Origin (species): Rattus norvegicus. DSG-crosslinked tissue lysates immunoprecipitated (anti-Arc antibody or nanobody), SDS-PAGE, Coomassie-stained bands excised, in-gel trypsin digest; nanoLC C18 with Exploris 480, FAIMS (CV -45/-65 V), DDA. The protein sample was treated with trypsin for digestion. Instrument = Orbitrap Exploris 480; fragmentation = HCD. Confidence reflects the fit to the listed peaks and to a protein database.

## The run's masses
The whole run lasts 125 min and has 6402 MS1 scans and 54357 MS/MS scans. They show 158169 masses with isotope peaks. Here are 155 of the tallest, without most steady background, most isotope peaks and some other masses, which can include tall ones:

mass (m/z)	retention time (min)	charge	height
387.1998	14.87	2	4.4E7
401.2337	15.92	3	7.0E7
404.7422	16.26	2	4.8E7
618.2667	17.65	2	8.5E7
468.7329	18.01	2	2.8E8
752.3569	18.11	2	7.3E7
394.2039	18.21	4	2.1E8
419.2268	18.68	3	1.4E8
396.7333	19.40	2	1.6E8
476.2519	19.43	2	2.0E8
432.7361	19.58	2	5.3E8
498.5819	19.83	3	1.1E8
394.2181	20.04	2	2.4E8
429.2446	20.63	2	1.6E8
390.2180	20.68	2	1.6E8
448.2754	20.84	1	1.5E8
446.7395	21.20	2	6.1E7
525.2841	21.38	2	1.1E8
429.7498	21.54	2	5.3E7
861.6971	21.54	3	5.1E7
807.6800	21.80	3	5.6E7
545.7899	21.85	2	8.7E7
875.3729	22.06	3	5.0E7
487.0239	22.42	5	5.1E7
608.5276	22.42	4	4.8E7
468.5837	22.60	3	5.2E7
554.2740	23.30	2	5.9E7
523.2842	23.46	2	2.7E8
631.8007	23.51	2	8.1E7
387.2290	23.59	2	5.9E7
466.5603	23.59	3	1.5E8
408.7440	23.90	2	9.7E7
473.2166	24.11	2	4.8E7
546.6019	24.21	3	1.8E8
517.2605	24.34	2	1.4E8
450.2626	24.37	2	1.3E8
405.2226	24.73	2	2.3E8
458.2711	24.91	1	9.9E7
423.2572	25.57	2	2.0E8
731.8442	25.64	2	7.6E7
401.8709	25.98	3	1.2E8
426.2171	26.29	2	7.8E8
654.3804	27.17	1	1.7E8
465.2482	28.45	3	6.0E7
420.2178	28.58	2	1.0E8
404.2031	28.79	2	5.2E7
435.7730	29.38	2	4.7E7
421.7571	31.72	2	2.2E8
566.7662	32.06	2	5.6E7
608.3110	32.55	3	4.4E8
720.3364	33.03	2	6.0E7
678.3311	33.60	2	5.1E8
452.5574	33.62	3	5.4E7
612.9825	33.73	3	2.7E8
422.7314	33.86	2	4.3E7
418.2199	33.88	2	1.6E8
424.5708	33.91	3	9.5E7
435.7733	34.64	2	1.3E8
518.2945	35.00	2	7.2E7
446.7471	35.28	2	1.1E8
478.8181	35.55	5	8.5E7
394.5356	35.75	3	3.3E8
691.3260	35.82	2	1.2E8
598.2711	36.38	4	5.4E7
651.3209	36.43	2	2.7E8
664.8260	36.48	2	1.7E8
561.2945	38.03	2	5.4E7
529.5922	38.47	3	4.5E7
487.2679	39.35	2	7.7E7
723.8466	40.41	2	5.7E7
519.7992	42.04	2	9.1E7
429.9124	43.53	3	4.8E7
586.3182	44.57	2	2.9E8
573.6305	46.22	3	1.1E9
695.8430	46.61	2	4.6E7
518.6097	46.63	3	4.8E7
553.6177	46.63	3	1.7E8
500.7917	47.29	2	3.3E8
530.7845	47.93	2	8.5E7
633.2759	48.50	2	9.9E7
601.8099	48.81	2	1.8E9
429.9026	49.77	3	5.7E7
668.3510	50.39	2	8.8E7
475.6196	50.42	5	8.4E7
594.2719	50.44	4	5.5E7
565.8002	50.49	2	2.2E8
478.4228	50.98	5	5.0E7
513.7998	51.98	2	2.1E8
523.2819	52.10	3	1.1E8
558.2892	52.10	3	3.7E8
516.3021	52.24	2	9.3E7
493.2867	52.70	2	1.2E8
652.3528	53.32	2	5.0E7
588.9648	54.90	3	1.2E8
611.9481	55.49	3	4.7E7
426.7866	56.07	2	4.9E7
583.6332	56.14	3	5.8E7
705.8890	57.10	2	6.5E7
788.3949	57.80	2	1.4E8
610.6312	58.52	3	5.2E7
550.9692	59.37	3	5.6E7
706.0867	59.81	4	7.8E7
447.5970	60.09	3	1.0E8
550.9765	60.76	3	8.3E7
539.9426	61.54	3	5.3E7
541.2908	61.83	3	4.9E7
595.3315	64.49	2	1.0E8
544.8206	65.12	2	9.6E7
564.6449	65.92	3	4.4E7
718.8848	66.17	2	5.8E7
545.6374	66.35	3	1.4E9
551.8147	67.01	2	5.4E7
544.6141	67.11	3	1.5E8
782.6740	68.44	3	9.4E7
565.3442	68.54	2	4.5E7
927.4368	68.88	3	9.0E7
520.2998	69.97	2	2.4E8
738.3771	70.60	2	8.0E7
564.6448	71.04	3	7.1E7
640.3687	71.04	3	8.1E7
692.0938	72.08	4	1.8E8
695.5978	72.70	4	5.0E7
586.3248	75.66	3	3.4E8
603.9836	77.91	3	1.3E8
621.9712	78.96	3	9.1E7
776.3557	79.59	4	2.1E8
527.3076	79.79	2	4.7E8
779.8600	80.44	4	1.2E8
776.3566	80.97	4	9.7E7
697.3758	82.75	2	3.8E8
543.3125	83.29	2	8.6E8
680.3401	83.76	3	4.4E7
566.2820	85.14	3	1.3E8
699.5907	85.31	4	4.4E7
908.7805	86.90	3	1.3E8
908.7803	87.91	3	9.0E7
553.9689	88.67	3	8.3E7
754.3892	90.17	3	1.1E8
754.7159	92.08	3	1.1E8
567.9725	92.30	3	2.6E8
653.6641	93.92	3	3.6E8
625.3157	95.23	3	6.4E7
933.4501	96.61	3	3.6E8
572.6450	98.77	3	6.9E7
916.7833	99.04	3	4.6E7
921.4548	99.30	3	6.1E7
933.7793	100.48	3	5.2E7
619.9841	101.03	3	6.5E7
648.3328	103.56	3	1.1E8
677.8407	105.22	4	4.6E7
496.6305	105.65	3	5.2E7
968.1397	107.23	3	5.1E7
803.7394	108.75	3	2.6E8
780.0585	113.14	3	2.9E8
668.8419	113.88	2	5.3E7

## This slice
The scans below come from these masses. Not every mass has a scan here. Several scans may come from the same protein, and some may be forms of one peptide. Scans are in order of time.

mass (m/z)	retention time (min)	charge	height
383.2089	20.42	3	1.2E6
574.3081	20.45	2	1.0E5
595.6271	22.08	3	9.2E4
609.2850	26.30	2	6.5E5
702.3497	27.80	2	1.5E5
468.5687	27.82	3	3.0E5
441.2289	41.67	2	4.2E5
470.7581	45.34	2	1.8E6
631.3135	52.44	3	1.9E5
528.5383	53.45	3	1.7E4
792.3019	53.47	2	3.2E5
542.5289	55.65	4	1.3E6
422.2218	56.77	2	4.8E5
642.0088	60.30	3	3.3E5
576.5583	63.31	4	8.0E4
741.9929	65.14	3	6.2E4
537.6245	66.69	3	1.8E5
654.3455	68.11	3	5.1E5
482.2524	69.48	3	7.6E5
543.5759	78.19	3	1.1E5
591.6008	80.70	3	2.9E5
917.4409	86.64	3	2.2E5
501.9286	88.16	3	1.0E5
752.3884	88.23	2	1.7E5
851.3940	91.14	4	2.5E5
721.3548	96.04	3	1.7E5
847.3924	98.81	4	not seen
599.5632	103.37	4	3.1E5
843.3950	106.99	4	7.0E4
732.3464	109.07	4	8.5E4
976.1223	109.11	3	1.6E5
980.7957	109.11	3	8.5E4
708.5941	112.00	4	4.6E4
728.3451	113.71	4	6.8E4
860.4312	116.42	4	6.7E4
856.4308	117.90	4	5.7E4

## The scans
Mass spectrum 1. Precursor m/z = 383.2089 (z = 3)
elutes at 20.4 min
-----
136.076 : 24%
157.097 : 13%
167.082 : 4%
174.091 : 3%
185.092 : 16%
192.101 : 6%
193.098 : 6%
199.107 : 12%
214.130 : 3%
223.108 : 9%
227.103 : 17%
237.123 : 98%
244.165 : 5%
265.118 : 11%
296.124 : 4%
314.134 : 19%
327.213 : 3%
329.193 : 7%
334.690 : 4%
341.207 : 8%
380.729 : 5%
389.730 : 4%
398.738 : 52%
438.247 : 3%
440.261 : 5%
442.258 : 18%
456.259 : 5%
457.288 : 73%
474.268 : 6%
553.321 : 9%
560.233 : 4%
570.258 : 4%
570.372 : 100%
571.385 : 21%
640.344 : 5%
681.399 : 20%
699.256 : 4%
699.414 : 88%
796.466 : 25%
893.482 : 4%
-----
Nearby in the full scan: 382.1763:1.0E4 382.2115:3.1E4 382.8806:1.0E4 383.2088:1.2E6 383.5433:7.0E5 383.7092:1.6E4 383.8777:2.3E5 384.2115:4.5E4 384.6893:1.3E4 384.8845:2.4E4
What it could be: {"TYSPELGRPK": 0.99}
Source protein: Spermatogenesis-defective protein 39 homolog (Vipas39, Q5PQN6)
Assignments: y5 570.372 | a2 237.123 | y6 699.414 | y4 457.288 | y7^2 398.738 | y7 796.466 | imm. Y 136.076 | y6-18 681.399 | internal SPE 314.134 | y8^2 442.258 | internal PE 227.103 | internal SP 185.092 | internal SP-28 157.097 | internal PE-28 199.107 | b2 265.118 | y6-18^2 341.207 | y2 244.165 | y4-17 440.261 | internal ELGR 456.259 | internal SPE-18 296.124 | y7-18^2 389.730 | b5-18 560.233 | internal SP-18 167.082 | internal LGR 327.213 | internal GR 214.130

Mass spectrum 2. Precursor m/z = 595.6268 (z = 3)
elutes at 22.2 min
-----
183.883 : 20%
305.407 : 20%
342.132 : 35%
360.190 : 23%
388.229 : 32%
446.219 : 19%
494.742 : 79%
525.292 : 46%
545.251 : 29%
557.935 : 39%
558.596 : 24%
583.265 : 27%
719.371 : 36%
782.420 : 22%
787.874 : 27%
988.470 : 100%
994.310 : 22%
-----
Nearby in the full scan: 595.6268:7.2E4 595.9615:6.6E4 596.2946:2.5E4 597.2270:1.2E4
What it could be: {"LPEDQLTPGDGHHVNR": 0.90}
Source protein: Heat shock 70 kDa protein 13 (Hspa13, O35162)
Assignments: y9 988.470 | y9^2 494.742 | y4 525.292 | y15^3 557.935 | y6 719.371 | internal PED 342.132 | y3 388.229 | b5 583.265 | y14^2 787.874 | y6^2 360.190 | y8^2 446.219

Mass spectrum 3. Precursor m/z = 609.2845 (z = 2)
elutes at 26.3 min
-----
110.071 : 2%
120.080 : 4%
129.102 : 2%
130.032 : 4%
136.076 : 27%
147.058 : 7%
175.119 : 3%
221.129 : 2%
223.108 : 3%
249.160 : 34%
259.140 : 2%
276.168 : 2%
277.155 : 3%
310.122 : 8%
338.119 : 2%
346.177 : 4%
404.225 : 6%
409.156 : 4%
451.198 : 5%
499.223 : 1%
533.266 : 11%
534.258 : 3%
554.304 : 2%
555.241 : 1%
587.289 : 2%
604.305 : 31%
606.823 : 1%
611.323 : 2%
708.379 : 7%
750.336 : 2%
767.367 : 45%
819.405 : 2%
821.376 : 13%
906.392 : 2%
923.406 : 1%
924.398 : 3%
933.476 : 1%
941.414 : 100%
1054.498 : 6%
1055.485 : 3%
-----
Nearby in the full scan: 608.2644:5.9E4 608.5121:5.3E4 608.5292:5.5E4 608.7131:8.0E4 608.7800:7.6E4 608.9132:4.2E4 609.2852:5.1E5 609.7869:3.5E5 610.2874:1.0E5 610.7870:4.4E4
What it could be: {"YIC(+71.04)YAEQTR": 0.90}
Source protein: 5'-nucleotidase domain containing 3 (Nt5dc3, D3ZAI6)
Assignments: y7 941.414 | y6 767.367 | a2 249.160 | y5 604.305 | imm. Y 136.076 | y4 533.266 | internal C(+71.04)Y-28 310.122 | y8 1054.498 | y3 404.225 | b3 451.198 | internal C(+71.04)YA 409.156 | b2 277.155 | y1 175.119 | b7-18 924.398 | internal C(+71.04)Y 338.119 | y6-17 750.336 | y2 276.168 | y7-18 923.406

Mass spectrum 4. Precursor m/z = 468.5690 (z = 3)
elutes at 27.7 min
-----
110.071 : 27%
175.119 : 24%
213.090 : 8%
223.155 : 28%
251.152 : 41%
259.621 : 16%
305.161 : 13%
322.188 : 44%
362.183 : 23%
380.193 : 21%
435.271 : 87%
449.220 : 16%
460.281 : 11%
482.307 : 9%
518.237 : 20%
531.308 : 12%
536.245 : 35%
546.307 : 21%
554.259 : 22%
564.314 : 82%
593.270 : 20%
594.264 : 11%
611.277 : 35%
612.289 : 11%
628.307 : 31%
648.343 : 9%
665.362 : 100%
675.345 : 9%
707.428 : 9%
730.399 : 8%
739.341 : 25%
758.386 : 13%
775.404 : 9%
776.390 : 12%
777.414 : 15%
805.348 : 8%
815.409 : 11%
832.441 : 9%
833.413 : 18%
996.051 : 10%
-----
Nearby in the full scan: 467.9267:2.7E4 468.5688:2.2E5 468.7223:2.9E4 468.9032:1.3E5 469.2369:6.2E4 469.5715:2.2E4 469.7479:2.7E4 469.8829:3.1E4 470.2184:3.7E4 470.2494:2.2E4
What it could be: {"HLESSGQTEIFR": 0.99}
Source protein: Spermatogenesis-defective protein 39 homolog (Vipas39, Q5PQN6)
Assignments: y5 665.362 | y3 435.271 | y4 564.314 | y2 322.188 | b2 251.152 | b5-18 536.245 | b6 611.277 | a2 223.155 | imm. H 110.071 | b7 739.341 | y1 175.119 | b3-18 362.183 | b5 554.259 | y4-18 546.307 | b3 380.193 | b6-18 593.270 | y7-17 833.413 | b4-18 449.220 | y2-17 305.161 | y6-17 776.390 | y5-17 648.343 | y6-18 775.404 | y7-18 832.441

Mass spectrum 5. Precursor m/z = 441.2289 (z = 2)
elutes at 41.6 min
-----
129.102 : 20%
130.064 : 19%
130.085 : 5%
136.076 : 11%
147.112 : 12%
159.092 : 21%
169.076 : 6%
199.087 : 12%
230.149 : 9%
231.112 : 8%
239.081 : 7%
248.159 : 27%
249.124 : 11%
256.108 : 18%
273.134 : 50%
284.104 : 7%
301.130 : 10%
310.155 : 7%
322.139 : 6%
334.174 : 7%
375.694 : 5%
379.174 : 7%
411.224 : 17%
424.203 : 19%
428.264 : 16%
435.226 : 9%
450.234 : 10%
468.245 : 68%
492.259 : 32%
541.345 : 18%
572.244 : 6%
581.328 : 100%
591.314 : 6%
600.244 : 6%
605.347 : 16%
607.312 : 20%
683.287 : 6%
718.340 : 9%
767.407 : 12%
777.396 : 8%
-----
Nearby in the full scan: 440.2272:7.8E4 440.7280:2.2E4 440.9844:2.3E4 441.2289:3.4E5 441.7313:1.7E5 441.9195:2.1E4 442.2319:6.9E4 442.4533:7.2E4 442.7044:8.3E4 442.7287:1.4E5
What it could be: {"NWLGYTK": 0.99}
Source protein: Spermatogenesis-defective protein 39 homolog (Vipas39, Q5PQN6)
Assignments: y5 581.328 | y4 468.245 | a2 273.134 | y2 248.159 | imm. W 159.092 | y1-18 129.102 | y3 411.224 | y1 147.112 | y6 767.407 | imm. Y 136.076 | b2 301.130 | y4-18 450.234 | y2-18 230.149 | internal LGYT 435.226 | b2-17 284.104 | internal LGY 334.174 | internal GYT 322.139 | y6-17^2 375.694 | y1-17 130.085

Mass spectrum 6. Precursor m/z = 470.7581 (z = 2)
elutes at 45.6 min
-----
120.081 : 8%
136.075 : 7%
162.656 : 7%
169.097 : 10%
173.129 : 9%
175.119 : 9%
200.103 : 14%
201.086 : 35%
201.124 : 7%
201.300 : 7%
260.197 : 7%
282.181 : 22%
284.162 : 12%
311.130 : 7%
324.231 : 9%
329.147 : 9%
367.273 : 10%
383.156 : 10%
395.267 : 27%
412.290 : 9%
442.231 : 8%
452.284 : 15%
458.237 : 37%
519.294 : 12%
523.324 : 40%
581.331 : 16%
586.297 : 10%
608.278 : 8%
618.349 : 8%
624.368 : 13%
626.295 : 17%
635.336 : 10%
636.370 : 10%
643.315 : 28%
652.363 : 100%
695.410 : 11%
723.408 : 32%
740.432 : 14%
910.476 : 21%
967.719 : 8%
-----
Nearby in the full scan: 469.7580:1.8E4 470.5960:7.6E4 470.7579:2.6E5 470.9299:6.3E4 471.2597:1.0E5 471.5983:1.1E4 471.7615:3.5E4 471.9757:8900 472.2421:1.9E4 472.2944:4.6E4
What it could be: {"APLLQEAQA": 0.98}
Source protein: 5'-nucleotidase domain containing 3 (Nt5dc3, D3ZAI6)
Assignments: b6 652.363 | b5 523.324 | y2-17 201.086 | b7 723.408 | b4 395.267 | b3 282.181 | internal PLLQE 581.331 | internal PLLQ 452.284 | y2-18 200.103 | a6 624.368 | a7 695.410 | a4 367.273 | b2 169.097 | b6-17 635.336 | internal PLL 324.231 | internal QEA 329.147 | internal LQEA 442.231

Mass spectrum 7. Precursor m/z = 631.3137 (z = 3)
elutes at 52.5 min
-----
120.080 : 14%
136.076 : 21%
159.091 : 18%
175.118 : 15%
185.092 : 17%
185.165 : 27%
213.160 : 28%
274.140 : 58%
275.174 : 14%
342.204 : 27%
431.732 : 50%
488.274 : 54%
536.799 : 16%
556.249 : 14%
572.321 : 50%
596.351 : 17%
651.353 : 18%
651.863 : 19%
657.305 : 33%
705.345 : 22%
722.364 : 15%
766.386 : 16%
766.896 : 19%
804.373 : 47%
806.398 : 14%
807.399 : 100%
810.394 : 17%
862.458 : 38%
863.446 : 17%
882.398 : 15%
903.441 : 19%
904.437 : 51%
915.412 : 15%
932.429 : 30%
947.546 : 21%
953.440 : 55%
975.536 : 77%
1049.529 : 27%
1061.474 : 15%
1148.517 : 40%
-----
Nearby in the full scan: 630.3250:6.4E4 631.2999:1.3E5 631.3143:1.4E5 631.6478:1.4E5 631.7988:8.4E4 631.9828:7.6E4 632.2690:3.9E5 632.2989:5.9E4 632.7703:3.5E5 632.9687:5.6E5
What it could be: {"RTPLQHELPAWSDSPSA": 0.90}
Source protein: 5'-nucleotidase domain containing 3 (Nt5dc3, D3ZAI6)
Assignments: b8 975.536 | y3 274.140 | b8^2 488.274 | b7^2 431.732 | b10^2 572.321 | b7 862.458 | a8 947.546 | imm. W 159.091 | b5 596.351 | b13^2 766.386 | b9^2 536.799

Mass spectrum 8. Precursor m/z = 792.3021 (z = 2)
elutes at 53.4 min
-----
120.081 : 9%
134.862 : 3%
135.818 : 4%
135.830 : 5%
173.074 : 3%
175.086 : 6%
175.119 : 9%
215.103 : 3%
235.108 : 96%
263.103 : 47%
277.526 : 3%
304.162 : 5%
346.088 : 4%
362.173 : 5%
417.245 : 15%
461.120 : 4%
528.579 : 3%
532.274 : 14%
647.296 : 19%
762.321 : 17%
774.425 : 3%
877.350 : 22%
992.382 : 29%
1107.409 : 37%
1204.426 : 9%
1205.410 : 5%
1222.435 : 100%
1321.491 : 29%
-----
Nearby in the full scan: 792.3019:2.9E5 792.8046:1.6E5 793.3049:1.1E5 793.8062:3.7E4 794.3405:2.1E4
What it could be: {"DFVDDDDDDDLER": 0.99}
Source protein: Spermatogenesis-defective protein 39 homolog (Vipas39, Q5PQN6)
Assignments: y10 1222.435 | a2 235.108 | b2 263.103 | y9 1107.409 | y11 1321.491 | y8 992.382 | y7 877.350 | y5 647.296 | y6 762.321 | y3 417.245 | y4 532.274 | y10-18 1204.426 | imm. F 120.081 | y1 175.119 | y10-17 1205.410 | y2 304.162 | b3 362.173 | internal DDDD 461.120 | internal DDD 346.088 | internal VD 215.103

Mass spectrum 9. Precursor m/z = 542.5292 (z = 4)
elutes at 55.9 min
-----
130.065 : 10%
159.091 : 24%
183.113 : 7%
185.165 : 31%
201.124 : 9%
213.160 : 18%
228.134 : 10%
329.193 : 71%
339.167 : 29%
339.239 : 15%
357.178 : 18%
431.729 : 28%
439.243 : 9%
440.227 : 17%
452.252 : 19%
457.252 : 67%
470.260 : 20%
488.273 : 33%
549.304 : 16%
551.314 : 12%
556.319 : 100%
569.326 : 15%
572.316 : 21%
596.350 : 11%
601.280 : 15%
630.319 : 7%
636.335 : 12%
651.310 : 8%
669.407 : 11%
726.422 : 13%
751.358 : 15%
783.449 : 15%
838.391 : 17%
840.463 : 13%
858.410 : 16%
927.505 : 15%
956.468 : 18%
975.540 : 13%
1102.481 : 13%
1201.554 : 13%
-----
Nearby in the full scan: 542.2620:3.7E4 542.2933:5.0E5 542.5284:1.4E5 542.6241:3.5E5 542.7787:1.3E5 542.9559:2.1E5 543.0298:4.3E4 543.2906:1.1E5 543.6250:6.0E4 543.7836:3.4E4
Compared with scan 7, this peptide measures about 275.17 Da heavier. The peaks in common include that scan's b5, b7^2, b8, b8^2 and b10^2. Shifted by that mass: scan 7's y3 to 549.304 (y5 here).
What it could be: {"RTPLQHELPAWSDSPSAFK": 0.99}
Source protein: 5'-nucleotidase domain containing 3 (Nt5dc3, D3ZAI6)
Assignments: b8^2 488.273 | b7^2 431.729 | imm. W 159.091 | b10^2 572.316 | y4 452.252 | y8 838.391 | y5 549.304 | y7 751.358 | b8 975.540 | y6 636.335 | b5 596.350 | y3^2 183.113

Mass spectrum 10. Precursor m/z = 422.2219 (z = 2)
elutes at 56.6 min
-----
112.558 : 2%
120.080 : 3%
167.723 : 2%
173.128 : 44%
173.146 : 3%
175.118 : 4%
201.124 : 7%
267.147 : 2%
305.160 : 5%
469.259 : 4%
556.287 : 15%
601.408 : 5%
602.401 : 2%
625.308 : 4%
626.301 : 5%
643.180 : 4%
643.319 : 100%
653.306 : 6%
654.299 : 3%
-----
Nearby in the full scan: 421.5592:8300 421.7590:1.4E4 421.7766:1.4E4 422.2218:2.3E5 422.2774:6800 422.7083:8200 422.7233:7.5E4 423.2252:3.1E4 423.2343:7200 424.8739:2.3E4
What it could be: {"SLSSFFR": 0.98}
Source protein: Spermatogenesis-defective protein 39 homolog (Vipas39, Q5PQN6)
Assignments: y5 643.319 | a2 173.128 | y4 556.287 | b2 201.124 | y2-17 305.160 | y5-17 626.301 | y3 469.259 | y5-18 625.308 | y1 175.118 | imm. F 120.080

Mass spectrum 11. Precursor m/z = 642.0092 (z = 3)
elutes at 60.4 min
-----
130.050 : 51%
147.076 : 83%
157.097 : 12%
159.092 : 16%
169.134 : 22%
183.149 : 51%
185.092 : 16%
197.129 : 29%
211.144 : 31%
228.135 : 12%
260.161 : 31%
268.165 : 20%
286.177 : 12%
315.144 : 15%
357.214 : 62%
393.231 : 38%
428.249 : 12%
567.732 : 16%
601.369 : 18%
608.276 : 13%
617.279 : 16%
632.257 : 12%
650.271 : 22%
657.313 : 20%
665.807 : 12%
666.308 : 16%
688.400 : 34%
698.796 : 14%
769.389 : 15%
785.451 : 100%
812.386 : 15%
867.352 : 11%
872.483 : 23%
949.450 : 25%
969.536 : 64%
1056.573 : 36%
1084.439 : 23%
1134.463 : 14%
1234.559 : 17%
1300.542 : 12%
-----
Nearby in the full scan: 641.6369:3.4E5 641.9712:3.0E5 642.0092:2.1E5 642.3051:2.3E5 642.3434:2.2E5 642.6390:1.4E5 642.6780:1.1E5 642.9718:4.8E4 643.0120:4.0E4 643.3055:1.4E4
What it could be: {"LGGAPTSQGVSPSPSAILER": 0.90}
Source protein: SRC kinase signaling inhibitor 1 (Srcin1, Q9QXY2)
Assignments: y7 785.451 | y9 969.536 | y7^2 393.231 | y10 1056.573 | y6 688.400 | y8 872.483 | y5 601.369 | b9 769.389 | b3 228.135

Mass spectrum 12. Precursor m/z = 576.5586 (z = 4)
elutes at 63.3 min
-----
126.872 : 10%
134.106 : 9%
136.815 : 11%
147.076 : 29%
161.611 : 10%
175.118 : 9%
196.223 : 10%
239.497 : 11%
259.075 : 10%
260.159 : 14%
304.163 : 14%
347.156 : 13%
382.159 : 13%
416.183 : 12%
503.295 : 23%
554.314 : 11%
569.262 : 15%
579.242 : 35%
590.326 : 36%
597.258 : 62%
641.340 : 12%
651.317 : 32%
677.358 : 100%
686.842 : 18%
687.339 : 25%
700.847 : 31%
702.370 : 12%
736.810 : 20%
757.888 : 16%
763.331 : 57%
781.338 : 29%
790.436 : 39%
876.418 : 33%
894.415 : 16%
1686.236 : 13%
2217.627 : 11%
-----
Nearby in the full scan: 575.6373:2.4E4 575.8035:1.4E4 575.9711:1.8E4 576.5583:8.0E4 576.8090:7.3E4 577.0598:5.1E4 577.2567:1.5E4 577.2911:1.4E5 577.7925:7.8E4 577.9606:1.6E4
What it could be: {"VDKGSAEEEKIDVILSSSQIR": 0.90}
Source protein: Spermatogenesis-defective protein 39 homolog (Vipas39, Q5PQN6)
Assignments: y6 677.358 | y7 790.436 | y5 590.326 | b12^2 651.317 | b13^2 700.847 | b7 687.339 | y4 503.295 | y1 175.118

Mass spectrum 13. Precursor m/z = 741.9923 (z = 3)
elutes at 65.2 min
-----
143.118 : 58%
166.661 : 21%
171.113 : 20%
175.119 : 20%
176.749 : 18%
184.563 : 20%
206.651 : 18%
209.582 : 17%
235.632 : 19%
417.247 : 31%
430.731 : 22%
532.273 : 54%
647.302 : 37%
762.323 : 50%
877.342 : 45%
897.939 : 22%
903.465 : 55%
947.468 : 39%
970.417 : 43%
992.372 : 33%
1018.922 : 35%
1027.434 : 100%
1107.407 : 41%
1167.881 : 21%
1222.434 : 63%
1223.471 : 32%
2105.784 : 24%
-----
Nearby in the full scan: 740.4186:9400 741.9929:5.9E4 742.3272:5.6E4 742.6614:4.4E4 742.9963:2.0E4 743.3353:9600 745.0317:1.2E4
Relative to scan 8, this peptide measures about 640.37 Da heavier. Recurring here: scan 8's y3, y4, y5, y6, y7, y8, y9 and y10. Shifted by that mass: that scan's b2 to 903.465 (b8 here).
What it could be: {"AVNSLRDFVDDDDDDDLER": 0.99}
Source protein: Spermatogenesis-defective protein 39 homolog (Vipas39, Q5PQN6)
Assignments: y17^2 1027.434 | y10 1222.434 | a2 143.118 | b8 903.465 | y4 532.273 | y6 762.323 | y7 877.342 | y16^2 970.417 | y9 1107.407 | y5 647.302 | y17-17^2 1018.922 | y8 992.372 | y3 417.247 | b2 171.113 | y1 175.119

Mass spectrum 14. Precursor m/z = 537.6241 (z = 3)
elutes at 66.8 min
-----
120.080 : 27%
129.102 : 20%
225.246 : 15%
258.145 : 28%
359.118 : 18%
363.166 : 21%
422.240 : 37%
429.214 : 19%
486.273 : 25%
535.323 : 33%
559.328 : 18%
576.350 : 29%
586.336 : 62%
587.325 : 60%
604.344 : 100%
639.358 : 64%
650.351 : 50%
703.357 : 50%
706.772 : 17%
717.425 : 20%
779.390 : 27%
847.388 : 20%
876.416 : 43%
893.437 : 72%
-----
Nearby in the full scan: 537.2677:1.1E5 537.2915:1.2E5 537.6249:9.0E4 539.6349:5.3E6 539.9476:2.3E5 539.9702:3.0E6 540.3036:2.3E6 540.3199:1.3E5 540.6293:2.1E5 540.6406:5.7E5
What it could be: {"KLFNTLNEDLFQK as its M+1 isotope": 0.99}
Source protein: Heat shock 70 kDa protein 13 (Hspa13, O35162)
Assignments: b5 604.344 | y7 893.437 | b5-18 586.336 | b5-17 587.325 | y5 650.351 | y7-17 876.416 | y3 422.240 | y4 535.323 | a5 576.350 | y2-17 258.145 | imm. F 120.080 | y6 779.390 | b4-17 486.273 | internal FNT 363.166 | y1-18 129.102 | b6 717.425 | internal NED 359.118

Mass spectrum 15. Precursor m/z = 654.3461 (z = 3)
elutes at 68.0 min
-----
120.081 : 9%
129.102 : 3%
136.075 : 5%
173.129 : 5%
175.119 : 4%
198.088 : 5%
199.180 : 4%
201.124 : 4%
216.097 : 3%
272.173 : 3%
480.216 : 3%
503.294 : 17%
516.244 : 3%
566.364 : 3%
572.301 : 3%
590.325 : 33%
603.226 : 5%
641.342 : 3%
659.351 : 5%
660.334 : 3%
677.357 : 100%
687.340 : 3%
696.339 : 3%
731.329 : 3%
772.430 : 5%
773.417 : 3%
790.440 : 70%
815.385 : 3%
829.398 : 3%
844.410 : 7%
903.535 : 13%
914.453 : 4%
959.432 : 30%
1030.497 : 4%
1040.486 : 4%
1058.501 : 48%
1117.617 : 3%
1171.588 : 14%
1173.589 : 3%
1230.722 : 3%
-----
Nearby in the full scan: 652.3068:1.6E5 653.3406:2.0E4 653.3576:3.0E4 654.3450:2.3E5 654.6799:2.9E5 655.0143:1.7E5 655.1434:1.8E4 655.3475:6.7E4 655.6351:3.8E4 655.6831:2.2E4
Against scan 12, this peptide measures about 342.19 Da lighter. Shared peaks include that scan's y1, y4, y5, y6 and y7. Moved by the same mass, divided by the ion's charge: that scan's b12^2 to 480.216 (b9^2 here).
What it could be: {"GSAEEEKIDVILSSSQIR": 0.99}
Source protein: Spermatogenesis-defective protein 39 homolog (Vipas39, Q5PQN6)
Assignments: y6 677.357 | y7 790.440 | b10 1058.501 | y5 590.325 | b9 959.432 | y4 503.294 | b11 1171.588 | y8 903.535 | b8 844.410 | b3-18 198.088 | y7-18 772.430 | internal LS-28 173.129 | b6 603.226 | y6-18 659.351 | y1 175.119 | b10-18 1040.486 | internal LS 201.124 | b3 216.097 | b7 731.329 | y6-17 660.334 | y10 1117.617 | y7-17 773.417 | y11 1230.722 | b9^2 480.216

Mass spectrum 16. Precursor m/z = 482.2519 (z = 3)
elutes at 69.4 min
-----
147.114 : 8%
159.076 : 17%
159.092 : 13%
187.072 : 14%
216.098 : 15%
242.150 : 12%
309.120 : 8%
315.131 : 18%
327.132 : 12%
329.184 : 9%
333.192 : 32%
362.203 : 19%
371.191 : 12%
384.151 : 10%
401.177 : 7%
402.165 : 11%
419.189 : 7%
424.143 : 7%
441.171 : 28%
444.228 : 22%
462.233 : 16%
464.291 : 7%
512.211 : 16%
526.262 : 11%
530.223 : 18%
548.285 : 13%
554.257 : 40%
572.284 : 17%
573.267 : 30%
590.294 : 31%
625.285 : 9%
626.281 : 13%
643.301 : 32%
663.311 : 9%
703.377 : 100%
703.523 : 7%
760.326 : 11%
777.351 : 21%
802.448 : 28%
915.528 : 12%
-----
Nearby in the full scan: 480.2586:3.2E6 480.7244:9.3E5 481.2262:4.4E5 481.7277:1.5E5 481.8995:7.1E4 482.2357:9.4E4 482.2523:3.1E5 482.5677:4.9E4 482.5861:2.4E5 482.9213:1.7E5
What it could be: {"DAQSQLVLQEWK": 0.99}
Source protein: 5'-nucleotidase domain containing 3 (Nt5dc3, D3ZAI6)
Assignments: y5 703.377 | b6 643.301 | y2 333.192 | y4 590.294 | y4-17 573.267 | y6 802.448 | y3-18 444.228 | b3 315.131 | b5 530.223 | y4-18 572.284 | a2 159.076 | y3 462.233 | b5-18 512.211 | internal QS 216.098 | b2 187.072 | imm. W 159.092 | b6-17 626.281 | y7 915.528 | internal QL 242.150 | internal LQE 371.191 | b4 402.165 | b4-18 384.151 | b6-18 625.285 | internal SQL 329.184 | y1 147.114
Likely interfering peptide: DPNNLLNDWSQK, 3+, precursor 481.90. Ions: b3 327.132 | y3 362.203 | b4 441.171 | y4 548.285 | b5 554.257 | y5 663.311 | y6 777.351

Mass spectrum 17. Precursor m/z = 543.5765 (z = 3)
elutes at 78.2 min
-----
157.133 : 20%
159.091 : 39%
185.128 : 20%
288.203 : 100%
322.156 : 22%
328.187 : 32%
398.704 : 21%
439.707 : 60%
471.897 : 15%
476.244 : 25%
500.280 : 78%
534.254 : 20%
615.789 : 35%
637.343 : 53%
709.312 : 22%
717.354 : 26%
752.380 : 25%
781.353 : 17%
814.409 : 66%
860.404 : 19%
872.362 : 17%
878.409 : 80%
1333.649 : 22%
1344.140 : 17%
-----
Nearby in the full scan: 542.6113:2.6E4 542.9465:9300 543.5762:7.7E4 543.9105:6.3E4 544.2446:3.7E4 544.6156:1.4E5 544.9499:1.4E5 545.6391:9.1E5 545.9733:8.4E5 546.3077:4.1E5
What it could be: {"DPWYEWDHPDLR": 0.99}
Source protein: NADH dehydrogenase [ubiquinone] 1 beta subcomplex subunit 8, mitochondrial (Ndufb8, B2RYS8)
Assignments: y2 288.203 | y4 500.280 | y5 637.343 | imm. W 159.091 | y9^2 615.789 | y6 752.380 | y8^2 534.254

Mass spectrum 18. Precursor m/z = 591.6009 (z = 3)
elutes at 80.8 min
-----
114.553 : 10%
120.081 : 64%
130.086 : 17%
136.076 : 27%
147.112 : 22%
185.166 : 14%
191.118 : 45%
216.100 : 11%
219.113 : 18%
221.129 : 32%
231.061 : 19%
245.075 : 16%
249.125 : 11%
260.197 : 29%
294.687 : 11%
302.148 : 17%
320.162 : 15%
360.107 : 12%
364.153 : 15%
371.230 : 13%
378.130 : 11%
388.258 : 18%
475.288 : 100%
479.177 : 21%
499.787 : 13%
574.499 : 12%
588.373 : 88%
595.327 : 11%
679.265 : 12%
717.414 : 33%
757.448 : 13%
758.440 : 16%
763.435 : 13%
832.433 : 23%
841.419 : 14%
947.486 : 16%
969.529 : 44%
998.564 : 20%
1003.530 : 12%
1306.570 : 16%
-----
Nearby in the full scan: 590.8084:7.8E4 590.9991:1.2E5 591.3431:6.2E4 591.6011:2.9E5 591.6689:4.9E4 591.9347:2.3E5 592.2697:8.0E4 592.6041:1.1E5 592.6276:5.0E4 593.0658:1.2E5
What it could be: {"AFTFDDEDDELSQLK": 0.99}
Source protein: Spermatogenesis-defective protein 39 homolog (Vipas39, Q5PQN6)
Assignments: y4 475.288 | y5 588.373 | imm. F 120.081 | a2 191.118 | y6 717.414 | internal FT-28 221.129 | y2 260.197 | y7 832.433 | y1 147.112 | internal TFDD 479.177 | internal DD 231.061 | b2 219.113 | y3 388.258 | b3-18 302.148 | y1-17 130.086 | internal DE 245.075 | y11 1306.570 | b3 320.162 | internal TFD 364.153 | y3-17 371.230 | internal DDE 360.107 | b6-18 679.265 | y5^2 294.687 | internal FDD 378.130 | internal FT 249.125 | internal SQ 216.100

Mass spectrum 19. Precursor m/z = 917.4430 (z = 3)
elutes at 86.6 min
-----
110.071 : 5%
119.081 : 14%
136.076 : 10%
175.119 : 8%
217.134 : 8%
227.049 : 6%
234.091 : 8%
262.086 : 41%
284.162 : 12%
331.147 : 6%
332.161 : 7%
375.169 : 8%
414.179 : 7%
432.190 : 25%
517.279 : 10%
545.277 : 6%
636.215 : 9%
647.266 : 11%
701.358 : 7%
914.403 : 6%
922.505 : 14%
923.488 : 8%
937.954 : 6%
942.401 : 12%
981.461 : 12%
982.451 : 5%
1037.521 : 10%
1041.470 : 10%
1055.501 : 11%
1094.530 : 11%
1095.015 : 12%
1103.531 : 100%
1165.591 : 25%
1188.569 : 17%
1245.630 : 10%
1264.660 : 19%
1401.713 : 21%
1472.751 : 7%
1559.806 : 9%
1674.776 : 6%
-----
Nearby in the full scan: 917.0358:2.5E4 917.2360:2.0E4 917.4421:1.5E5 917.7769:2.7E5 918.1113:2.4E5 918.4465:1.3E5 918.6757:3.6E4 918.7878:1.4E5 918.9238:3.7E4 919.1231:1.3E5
What it could be: {"TC(+57.02)IGLPFSAEDSAHVQDQYTLLER": 0.99}
Source protein: Spermatogenesis-defective protein 39 homolog (Vipas39, Q5PQN6)
Assignments: y19^2 1103.531 | b2 262.086 | b4 432.190 | y9 1165.591 | y11 1401.713 | y10 1264.660 | y21^2 1188.569 | y7 922.505 | y19-17^2 1095.015 | y17^2 981.461 | y19-18^2 1094.530 | internal PFSAED 647.266 | y8 1037.521 | a5 517.279 | imm. Y 136.076 | y13 1559.806 | a2 234.091 | b3 375.169 | y1 175.119 | y12 1472.751 | y11^2 701.358 | b4-18 414.179 | internal PFS 332.161 | y16^2 937.954 | b5 545.277 | y14 1674.776 | imm. H 110.071

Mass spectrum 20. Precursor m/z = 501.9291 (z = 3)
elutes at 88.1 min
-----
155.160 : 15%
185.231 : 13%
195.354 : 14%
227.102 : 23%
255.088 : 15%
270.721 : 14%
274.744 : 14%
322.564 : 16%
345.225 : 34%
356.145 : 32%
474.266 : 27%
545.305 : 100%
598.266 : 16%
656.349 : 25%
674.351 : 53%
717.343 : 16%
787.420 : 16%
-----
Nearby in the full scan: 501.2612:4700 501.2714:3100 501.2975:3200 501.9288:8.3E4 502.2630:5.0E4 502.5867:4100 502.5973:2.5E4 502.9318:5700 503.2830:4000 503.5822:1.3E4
What it could be: {"IFTPEELEAEIGR": 0.90}
Source protein: Heat shock 70 kDa protein 13 (Hspa13, O35162)
Assignments: y5 545.305 | y6 674.351 | y3 345.225 | internal PEE 356.145 | y4 474.266 | internal PE 227.102 | b6 717.343 | y7 787.420

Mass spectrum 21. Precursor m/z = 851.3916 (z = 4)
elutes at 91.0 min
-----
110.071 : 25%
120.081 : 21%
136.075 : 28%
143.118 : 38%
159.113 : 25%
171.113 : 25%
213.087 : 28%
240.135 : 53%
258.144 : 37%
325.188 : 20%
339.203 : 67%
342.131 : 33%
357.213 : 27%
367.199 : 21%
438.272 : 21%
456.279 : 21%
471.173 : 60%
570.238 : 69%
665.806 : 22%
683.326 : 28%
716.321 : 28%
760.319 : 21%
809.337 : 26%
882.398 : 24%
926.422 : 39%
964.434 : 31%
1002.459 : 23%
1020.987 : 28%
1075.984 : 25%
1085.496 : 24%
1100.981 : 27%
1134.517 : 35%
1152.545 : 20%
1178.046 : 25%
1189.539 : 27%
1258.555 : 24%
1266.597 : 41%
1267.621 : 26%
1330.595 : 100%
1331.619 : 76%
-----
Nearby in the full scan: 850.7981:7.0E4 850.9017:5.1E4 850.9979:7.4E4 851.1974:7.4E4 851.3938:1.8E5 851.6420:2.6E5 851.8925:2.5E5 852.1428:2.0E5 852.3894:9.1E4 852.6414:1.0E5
What it could be: {"GLSVVPDEEVIDM(+15.99)YEGSHVPLEQM(+15.99)SDFYGK": 0.90}
Source protein: 5'-nucleotidase domain containing 3 (Nt5dc3, D3ZAI6)
Assignments: y11 1330.595 | internal PDEEV 570.238 | b4-18 339.203 | internal PDEE 471.173 | b3-18 240.135 | y11-64 1266.597 | a2 143.118 | b3 258.144 | internal PDE 342.131 | y6 716.321 | internal PDEEVI 683.326 | imm. Y 136.075 | internal PD 213.087 | b4 357.213 | y20^2 1189.539 | b2 171.113 | imm. H 110.071 | b20^2 1085.496 | y11^2 665.806 | y3 367.199 | b5 456.279 | b5-18 438.272 | imm. F 120.081

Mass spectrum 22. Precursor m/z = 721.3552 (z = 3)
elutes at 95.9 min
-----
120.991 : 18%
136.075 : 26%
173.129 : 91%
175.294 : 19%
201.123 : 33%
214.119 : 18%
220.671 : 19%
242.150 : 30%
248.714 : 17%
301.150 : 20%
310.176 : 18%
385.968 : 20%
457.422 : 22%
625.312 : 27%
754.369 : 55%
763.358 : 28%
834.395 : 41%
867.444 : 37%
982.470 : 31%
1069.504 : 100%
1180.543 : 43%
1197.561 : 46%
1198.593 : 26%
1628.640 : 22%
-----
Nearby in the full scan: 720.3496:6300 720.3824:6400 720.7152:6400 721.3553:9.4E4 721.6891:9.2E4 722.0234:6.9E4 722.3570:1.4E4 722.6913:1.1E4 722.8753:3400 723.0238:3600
What it could be: {"SLSTYSAAALQSDLEDSLYK": 0.90}
Source protein: SRC kinase signaling inhibitor 1 (Srcin1, Q9QXY2)
Assignments: y9 1069.504 | a2 173.129 | y10 1197.561 | y10-17 1180.543 | b9-18 834.395 | y7 867.444 | b2 201.123 | y8 982.470 | internal LQ 242.150 | b8-18 763.358 | y5 625.312 | imm. Y 136.075 | internal SAAA 301.150 | y2 310.176 | internal AAA 214.119

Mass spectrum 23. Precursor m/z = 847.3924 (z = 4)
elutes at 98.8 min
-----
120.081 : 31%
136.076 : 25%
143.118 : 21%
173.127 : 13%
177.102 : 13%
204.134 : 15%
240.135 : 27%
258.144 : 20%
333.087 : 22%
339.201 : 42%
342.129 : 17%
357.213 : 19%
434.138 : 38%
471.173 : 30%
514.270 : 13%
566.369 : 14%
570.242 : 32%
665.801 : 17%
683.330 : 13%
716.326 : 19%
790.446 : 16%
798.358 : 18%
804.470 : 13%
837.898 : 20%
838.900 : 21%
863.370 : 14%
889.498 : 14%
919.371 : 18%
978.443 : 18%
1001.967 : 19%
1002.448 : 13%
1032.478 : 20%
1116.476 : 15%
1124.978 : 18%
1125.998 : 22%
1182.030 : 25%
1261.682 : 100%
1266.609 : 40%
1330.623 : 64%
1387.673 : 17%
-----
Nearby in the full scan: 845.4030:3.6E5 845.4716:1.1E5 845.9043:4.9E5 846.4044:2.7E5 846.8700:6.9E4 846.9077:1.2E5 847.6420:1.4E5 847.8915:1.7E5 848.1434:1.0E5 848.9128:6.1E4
Against scan 21, the neutral mass is about 16.00 Da lighter. Shared peaks include that scan's b3, b4, y6 and y11^2.
What it could be: {"GLSVVPDEEVIDMYEGSHVPLEQM(+15.99)SDFYGK": 0.90}
Source protein: 5'-nucleotidase domain containing 3 (Nt5dc3, D3ZAI6)
Assignments: b4-18 339.201 | internal PDEEV 570.242 | imm. F 120.081 | internal PDEE 471.173 | b3-18 240.135 | imm. Y 136.076 | a2 143.118 | b3 258.144 | y6 716.326 | b4 357.213 | y19^2 1124.978 | internal PDE 342.129 | y11^2 665.801 | y19-17^2 1116.476 | y2 204.134 | y7 863.370 | y4 514.270

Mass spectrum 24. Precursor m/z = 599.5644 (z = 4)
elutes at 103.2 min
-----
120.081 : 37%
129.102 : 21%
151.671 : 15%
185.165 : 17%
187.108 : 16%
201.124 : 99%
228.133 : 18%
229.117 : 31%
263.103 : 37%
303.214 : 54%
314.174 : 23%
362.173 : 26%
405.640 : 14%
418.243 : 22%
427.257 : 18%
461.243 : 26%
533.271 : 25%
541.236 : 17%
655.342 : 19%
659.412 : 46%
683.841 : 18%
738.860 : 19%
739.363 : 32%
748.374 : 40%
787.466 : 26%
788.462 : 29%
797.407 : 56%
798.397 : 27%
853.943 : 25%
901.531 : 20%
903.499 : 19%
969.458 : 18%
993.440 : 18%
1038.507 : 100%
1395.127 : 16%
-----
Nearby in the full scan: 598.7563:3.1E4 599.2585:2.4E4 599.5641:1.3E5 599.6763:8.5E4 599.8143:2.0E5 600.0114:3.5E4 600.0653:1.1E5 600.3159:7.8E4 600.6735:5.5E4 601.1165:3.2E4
What it could be: {"DLFDVVIVQAEKPNFFN(+0.98)DKR": 0.85}
Source protein: 5'-nucleotidase domain containing 3 (Nt5dc3, D3ZAI6)
Assignments: y8 1038.507 | a2 201.124 | y13^2 797.407 | y2 303.214 | imm. F 120.081 | internal FD 263.103 | y12-17^2 739.363 | b2 229.117 | internal FDVV 461.243 | internal FDV 362.173 | y4 533.271 | y14^2 853.943 | internal DVV 314.174 | y3 418.243 | y15^2 903.499 | y12-18^2 738.860 | y11^2 683.841 | internal VQ 228.133 | internal DVVI 427.257

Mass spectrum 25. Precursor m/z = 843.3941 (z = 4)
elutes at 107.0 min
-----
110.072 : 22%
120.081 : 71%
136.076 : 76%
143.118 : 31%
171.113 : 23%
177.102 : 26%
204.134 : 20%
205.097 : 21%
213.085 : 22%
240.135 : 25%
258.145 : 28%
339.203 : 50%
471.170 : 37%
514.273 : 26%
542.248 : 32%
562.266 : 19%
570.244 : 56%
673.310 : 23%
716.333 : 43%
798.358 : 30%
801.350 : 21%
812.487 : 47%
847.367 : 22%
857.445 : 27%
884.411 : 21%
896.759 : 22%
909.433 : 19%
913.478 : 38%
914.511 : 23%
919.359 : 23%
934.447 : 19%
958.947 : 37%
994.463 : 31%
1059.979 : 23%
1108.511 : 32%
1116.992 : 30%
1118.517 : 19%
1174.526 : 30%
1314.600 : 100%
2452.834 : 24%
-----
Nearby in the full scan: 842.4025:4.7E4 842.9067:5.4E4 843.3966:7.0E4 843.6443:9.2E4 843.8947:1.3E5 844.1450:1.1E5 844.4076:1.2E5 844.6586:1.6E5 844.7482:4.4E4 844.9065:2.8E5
Against scan 23, the neutral mass is about 15.99 Da lighter. Recurring here: that scan's b3, y2, y4 and y6. Moved by the same mass, divided by the ion's charge: scan 23's y7 to 847.367, y19^2 to 1116.992.
What it could be: {"GLSVVPDEEVIDMYEGSHVPLEQMSDFYGK": 0.90}
Source protein: 5'-nucleotidase domain containing 3 (Nt5dc3, D3ZAI6)
Assignments: y11 1314.600 | imm. Y 136.076 | imm. F 120.081 | internal PDEEV 570.244 | b4-18 339.203 | y6 716.333 | internal PDEE 471.170 | a2 143.118 | y19^2 1116.992 | b3 258.145 | y4 514.273 | b3-18 240.135 | b2 171.113 | y7 847.367 | imm. H 110.072 | y2 204.134

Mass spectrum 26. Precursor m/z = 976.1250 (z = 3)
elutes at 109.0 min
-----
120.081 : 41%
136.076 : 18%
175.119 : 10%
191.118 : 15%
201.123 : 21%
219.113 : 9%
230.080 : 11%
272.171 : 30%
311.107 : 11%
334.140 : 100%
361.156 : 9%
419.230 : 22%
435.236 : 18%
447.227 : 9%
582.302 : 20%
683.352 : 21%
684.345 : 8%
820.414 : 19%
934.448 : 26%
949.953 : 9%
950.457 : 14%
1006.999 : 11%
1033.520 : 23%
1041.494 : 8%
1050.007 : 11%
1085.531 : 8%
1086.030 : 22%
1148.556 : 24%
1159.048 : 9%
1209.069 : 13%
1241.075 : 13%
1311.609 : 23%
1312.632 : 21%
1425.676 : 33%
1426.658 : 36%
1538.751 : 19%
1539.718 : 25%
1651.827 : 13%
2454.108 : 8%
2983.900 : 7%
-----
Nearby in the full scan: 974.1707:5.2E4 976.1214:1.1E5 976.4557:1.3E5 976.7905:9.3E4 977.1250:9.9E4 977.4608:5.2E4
What it could be: {"FADIYM(+15.99)ASLSC(+57.02)LLNYDVNHTFYPR": 0.99}
Source protein: 5'-nucleotidase domain containing 3 (Nt5dc3, D3ZAI6)
Assignments: b3 334.140 | imm. F 120.081 | y11 1425.676 | y2 272.171 | y7 934.448 | y9 1148.556 | y10 1311.609 | y8 1033.520 | a4 419.230 | y5 683.352 | internal SL 201.123 | y4 582.302 | y12 1538.751 | y6 820.414 | imm. Y 136.076 | y3 435.236 | a2 191.118 | y15^2+i 950.457 | y13 1651.827 | y17^2 1050.007 | internal YM(+15.99) 311.107 | y1 175.119 | b4 447.227 | internal LSC(+57.02) 361.156 | y19^2 1159.048 | b2 219.113 | y15^2 949.953 | y18^2 1085.531 | y17-17^2 1041.494

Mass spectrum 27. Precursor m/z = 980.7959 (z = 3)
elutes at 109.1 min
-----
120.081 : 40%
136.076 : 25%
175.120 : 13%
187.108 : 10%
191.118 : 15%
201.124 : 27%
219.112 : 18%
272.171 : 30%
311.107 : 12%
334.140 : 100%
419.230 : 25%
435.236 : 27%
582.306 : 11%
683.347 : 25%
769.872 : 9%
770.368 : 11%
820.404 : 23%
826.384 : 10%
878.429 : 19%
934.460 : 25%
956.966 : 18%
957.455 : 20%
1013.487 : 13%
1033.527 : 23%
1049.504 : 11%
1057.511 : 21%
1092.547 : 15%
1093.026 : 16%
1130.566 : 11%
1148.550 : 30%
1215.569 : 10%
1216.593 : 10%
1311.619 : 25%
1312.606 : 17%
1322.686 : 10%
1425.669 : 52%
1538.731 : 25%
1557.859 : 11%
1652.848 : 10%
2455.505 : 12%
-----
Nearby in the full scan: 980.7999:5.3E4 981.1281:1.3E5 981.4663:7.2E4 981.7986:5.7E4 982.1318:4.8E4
Relative to scan 26, the neutral mass is about 14.01 Da heavier. The peaks in common include scan 26's y5, y6, y7, y8, y9, y10, y11 and y12. Shifted by that mass, divided by the ion's charge: scan 26's y15^2 to 956.966, y18^2 to 1092.547.
What it could be: {"FADIYM(+15.99)ASLSC(+71.04)LLNYDVNHTFYPR": 0.70}
Source protein: 5'-nucleotidase domain containing 3 (Nt5dc3, D3ZAI6), if the peptide is right
Assignments: b3 334.140 | y11 1425.669 | imm. F 120.081 | y2 272.171 | y9 1148.550 | internal SL 201.124 | y3 435.236 | imm. Y 136.076 | y7 934.460 | y12 1538.731 | y10 1311.619 | y5 683.347 | y6 820.404 | y8 1033.527 | y15^2 956.966 | b2 219.112 | y18^2 1092.547 | a2 191.118 | y1 175.120 | y16^2 1013.487 | internal YM(+15.99) 311.107 | y4 582.306 | y12^2+i 770.368 | y12^2 769.872

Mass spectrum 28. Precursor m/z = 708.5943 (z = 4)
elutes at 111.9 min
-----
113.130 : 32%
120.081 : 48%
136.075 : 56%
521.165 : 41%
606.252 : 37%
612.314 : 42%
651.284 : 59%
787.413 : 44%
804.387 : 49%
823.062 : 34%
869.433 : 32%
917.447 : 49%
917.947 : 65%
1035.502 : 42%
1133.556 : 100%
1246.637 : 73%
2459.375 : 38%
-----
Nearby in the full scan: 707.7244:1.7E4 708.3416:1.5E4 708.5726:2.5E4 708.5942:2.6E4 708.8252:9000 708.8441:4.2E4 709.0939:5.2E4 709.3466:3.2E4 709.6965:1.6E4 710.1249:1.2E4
What it could be: {"QFM(+15.99)DIFSLPEM(+15.99)TLLSC(+57.02)VNEHFLK": 0.90}
Source protein: 5'-nucleotidase domain containing 3 (Nt5dc3, D3ZAI6)
Assignments: y9 1133.556 | y10 1246.637 | y15^2+i 917.947 | b5 651.284 | y15^2 917.447 | y13^2 804.387 | imm. F 120.081 | y6 787.413 | b4-17 521.165

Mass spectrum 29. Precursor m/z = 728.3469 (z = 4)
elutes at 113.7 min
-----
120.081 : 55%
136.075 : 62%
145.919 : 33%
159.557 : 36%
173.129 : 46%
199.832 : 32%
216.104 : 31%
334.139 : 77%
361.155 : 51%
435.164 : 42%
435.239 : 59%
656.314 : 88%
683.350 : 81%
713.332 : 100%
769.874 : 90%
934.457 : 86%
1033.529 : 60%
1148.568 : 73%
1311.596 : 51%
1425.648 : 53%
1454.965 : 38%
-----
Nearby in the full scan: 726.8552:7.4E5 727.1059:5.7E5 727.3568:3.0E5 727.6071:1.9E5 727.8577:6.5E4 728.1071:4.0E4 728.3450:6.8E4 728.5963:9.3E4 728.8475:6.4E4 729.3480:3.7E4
Relative to scan 26, the neutral mass is about 15.99 Da lighter. The peaks in common include scan 26's b3, y3, y5, y7, y8, y9, y10 and y11.
What it could be: {"FADIYMASLSC(+57.02)LLNYDVNHTFYPR": 0.90}
Source protein: 5'-nucleotidase domain containing 3 (Nt5dc3, D3ZAI6)
Assignments: y11^2 713.332 | y12^2 769.874 | y10^2 656.314 | y7 934.457 | y5 683.350 | b3 334.139 | y9 1148.568 | imm. Y 136.075 | y8 1033.529 | y3 435.239 | imm. F 120.081 | y11 1425.648 | y10 1311.596 | internal LSC(+57.02) 361.155

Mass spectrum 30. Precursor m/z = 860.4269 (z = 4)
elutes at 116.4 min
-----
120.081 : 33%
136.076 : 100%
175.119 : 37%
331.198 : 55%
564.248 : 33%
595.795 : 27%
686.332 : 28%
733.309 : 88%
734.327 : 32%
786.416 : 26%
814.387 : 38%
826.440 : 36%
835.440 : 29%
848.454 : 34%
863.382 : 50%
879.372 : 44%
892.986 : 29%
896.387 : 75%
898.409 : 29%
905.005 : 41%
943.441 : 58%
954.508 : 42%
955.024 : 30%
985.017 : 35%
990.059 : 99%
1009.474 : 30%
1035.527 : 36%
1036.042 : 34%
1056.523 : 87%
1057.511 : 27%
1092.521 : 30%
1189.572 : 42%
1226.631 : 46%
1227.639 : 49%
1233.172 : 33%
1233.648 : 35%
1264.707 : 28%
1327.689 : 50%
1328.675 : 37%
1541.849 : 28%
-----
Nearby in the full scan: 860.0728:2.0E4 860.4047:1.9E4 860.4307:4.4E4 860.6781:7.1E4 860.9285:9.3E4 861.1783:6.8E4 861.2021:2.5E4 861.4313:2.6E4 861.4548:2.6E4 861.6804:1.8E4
What it could be: {"IM(+15.99)NTEQYIQTMTWLQTLTGLLEQM(+15.99)QVHR": 0.90}
Source protein: 5'-nucleotidase domain containing 3 (Nt5dc3, D3ZAI6)
Assignments: imm. Y 136.076 | b6 733.309 | y8 1056.523 | b7 896.387 | y7 943.441 | y11 1327.689 | y10+i 1227.639 | y10 1226.631 | b7-17 879.372 | y6 814.387 | y1 175.119 | y17^2 1035.527 | y14-18^2 826.440 | y16^2 985.017 | y21^3 848.454 | b8 1009.474 | y14^2 835.440 | y5 686.332

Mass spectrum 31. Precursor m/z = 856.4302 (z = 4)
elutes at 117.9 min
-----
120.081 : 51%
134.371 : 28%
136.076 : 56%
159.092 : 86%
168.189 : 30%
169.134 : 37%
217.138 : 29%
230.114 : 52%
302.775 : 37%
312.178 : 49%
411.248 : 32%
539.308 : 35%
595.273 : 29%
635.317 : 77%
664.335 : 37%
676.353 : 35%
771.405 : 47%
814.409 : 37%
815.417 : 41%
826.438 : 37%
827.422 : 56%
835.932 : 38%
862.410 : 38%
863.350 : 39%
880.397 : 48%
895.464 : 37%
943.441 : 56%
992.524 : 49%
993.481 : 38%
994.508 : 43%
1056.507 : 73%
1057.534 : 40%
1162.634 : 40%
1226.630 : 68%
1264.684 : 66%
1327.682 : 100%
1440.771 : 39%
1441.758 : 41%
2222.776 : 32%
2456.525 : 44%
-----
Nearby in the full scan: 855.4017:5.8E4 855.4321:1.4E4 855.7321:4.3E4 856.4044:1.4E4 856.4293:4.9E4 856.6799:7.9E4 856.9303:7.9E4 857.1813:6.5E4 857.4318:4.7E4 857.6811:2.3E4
Relative to scan 30, the neutral mass is about 15.99 Da lighter. Shared peaks include that scan's y7, y8, y10 and y11. Shifted by that mass: scan 30's b7 to 880.397, b8 to 993.481.
What it could be: {"IMNTEQYIQTMTWLQTLTGLLEQM(+15.99)QVHR": 0.90}
Source protein: 5'-nucleotidase domain containing 3 (Nt5dc3, D3ZAI6)
Assignments: y11 1327.682 | imm. W 159.092 | y8 1056.507 | y10 1226.630 | imm. Y 136.076 | y7 943.441 | internal QT 230.114 | y2 312.178 | y8-64 992.524 | b7 880.397 | y13^2 771.405 | y10-64 1162.634 | b7-17 863.350 | y12 1440.771 | b8 993.481 | y6 814.409 | y14-18^2 826.438 | y11^2 664.335 | y4 539.308 | y3 411.248 | a2 217.138

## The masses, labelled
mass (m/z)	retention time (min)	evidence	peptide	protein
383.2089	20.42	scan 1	TYSPELGRPK	Vipas39
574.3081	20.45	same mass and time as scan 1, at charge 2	TYSPELGRPK	Vipas39
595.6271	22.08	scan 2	LPEDQLTPGDGHHVNR	Hspa13
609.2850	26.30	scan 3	YIC(+71.04)YAEQTR	Nt5dc3
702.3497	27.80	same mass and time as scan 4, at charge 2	HLESSGQTEIFR	Vipas39
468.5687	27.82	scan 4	HLESSGQTEIFR	Vipas39
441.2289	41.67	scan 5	NWLGYTK	Vipas39
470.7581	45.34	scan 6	APLLQEAQA	Nt5dc3
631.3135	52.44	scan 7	RTPLQHELPAWSDSPSA	Nt5dc3
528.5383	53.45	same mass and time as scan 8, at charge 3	DFVDDDDDDDLER	Vipas39
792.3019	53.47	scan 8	DFVDDDDDDDLER	Vipas39
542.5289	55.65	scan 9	RTPLQHELPAWSDSPSAFK	Nt5dc3
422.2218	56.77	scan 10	SLSSFFR	Vipas39
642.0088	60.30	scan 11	LGGAPTSQGVSPSPSAILER	Srcin1
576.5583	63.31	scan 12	VDKGSAEEEKIDVILSSSQIR	Vipas39
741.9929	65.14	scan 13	AVNSLRDFVDDDDDDDLER	Vipas39
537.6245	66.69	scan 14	KLFNTLNEDLFQK as its M+1 isotope	Hspa13
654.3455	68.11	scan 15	GSAEEEKIDVILSSSQIR	Vipas39
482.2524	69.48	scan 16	DAQSQLVLQEWK	Nt5dc3
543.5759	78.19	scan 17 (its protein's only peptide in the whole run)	DPWYEWDHPDLR	Ndufb8 (rests on one peptide)
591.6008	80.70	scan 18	AFTFDDEDDELSQLK	Vipas39
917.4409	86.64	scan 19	TC(+57.02)IGLPFSAEDSAHVQDQYTLLER	Vipas39
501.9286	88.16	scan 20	IFTPEELEAEIGR	Hspa13
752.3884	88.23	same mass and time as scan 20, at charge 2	IFTPEELEAEIGR	Hspa13
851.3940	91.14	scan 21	GLSVVPDEEVIDM(+15.99)YEGSHVPLEQM(+15.99)SDFYGK	Nt5dc3
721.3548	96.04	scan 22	SLSTYSAAALQSDLEDSLYK	Srcin1
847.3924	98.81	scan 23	GLSVVPDEEVIDMYEGSHVPLEQM(+15.99)SDFYGK	Nt5dc3
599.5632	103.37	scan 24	DLFDVVIVQAEKPNFFN(+0.98)DKR	Nt5dc3
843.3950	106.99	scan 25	GLSVVPDEEVIDMYEGSHVPLEQMSDFYGK	Nt5dc3
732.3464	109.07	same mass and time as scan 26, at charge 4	FADIYM(+15.99)ASLSC(+57.02)LLNYDVNHTFYPR	Nt5dc3
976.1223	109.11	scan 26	FADIYM(+15.99)ASLSC(+57.02)LLNYDVNHTFYPR	Nt5dc3
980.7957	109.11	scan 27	FADIYM(+15.99)ASLSC(+71.04)LLNYDVNHTFYPR (uncertain)	Nt5dc3, if the peptide is right
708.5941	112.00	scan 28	QFM(+15.99)DIFSLPEM(+15.99)TLLSC(+57.02)VNEHFLK	Nt5dc3
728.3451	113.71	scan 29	FADIYMASLSC(+57.02)LLNYDVNHTFYPR	Nt5dc3
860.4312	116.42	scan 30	IM(+15.99)NTEQYIQTMTWLQTLTGLLEQM(+15.99)QVHR	Nt5dc3
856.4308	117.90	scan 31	IMNTEQYIQTMTWLQTLTGLLEQM(+15.99)QVHR	Nt5dc3

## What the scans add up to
- Scans 1, 4, 5, 8, 10, 12, 13, 15, 18 and 19: 10 peptides of Spermatogenesis-defective protein 39 homolog (Vipas39, Q5PQN6). These scans cover residues 19-33, 38-56, 106-112, 134-143, 243-266, 276-287, 361-367 and 437-457 of its 460 residues.
- Scans 2, 14 and 20: 3 peptides of Heat shock 70 kDa protein 13 (Hspa13, O35162). These scans cover residues 106-118, 328-343 and 368-380 of its 471 residues.
- Scans 3, 6, 7, 9, 16, 21, 23, 24, 25, 26, 28, 29, 30 and 31: 10 peptides of 5'-nucleotidase domain containing 3 (Nt5dc3, D3ZAI6). These scans cover residues 174-203, 212-234, 272-280, 318-337, 417-456 and 494-545 of its 546 residues. Scan 27 may belong here too.
- Scans 11 and 22: 2 peptides of SRC kinase signaling inhibitor 1 (Srcin1, Q9QXY2). These scans cover residues 387-406 and 469-488 of its 1197 residues.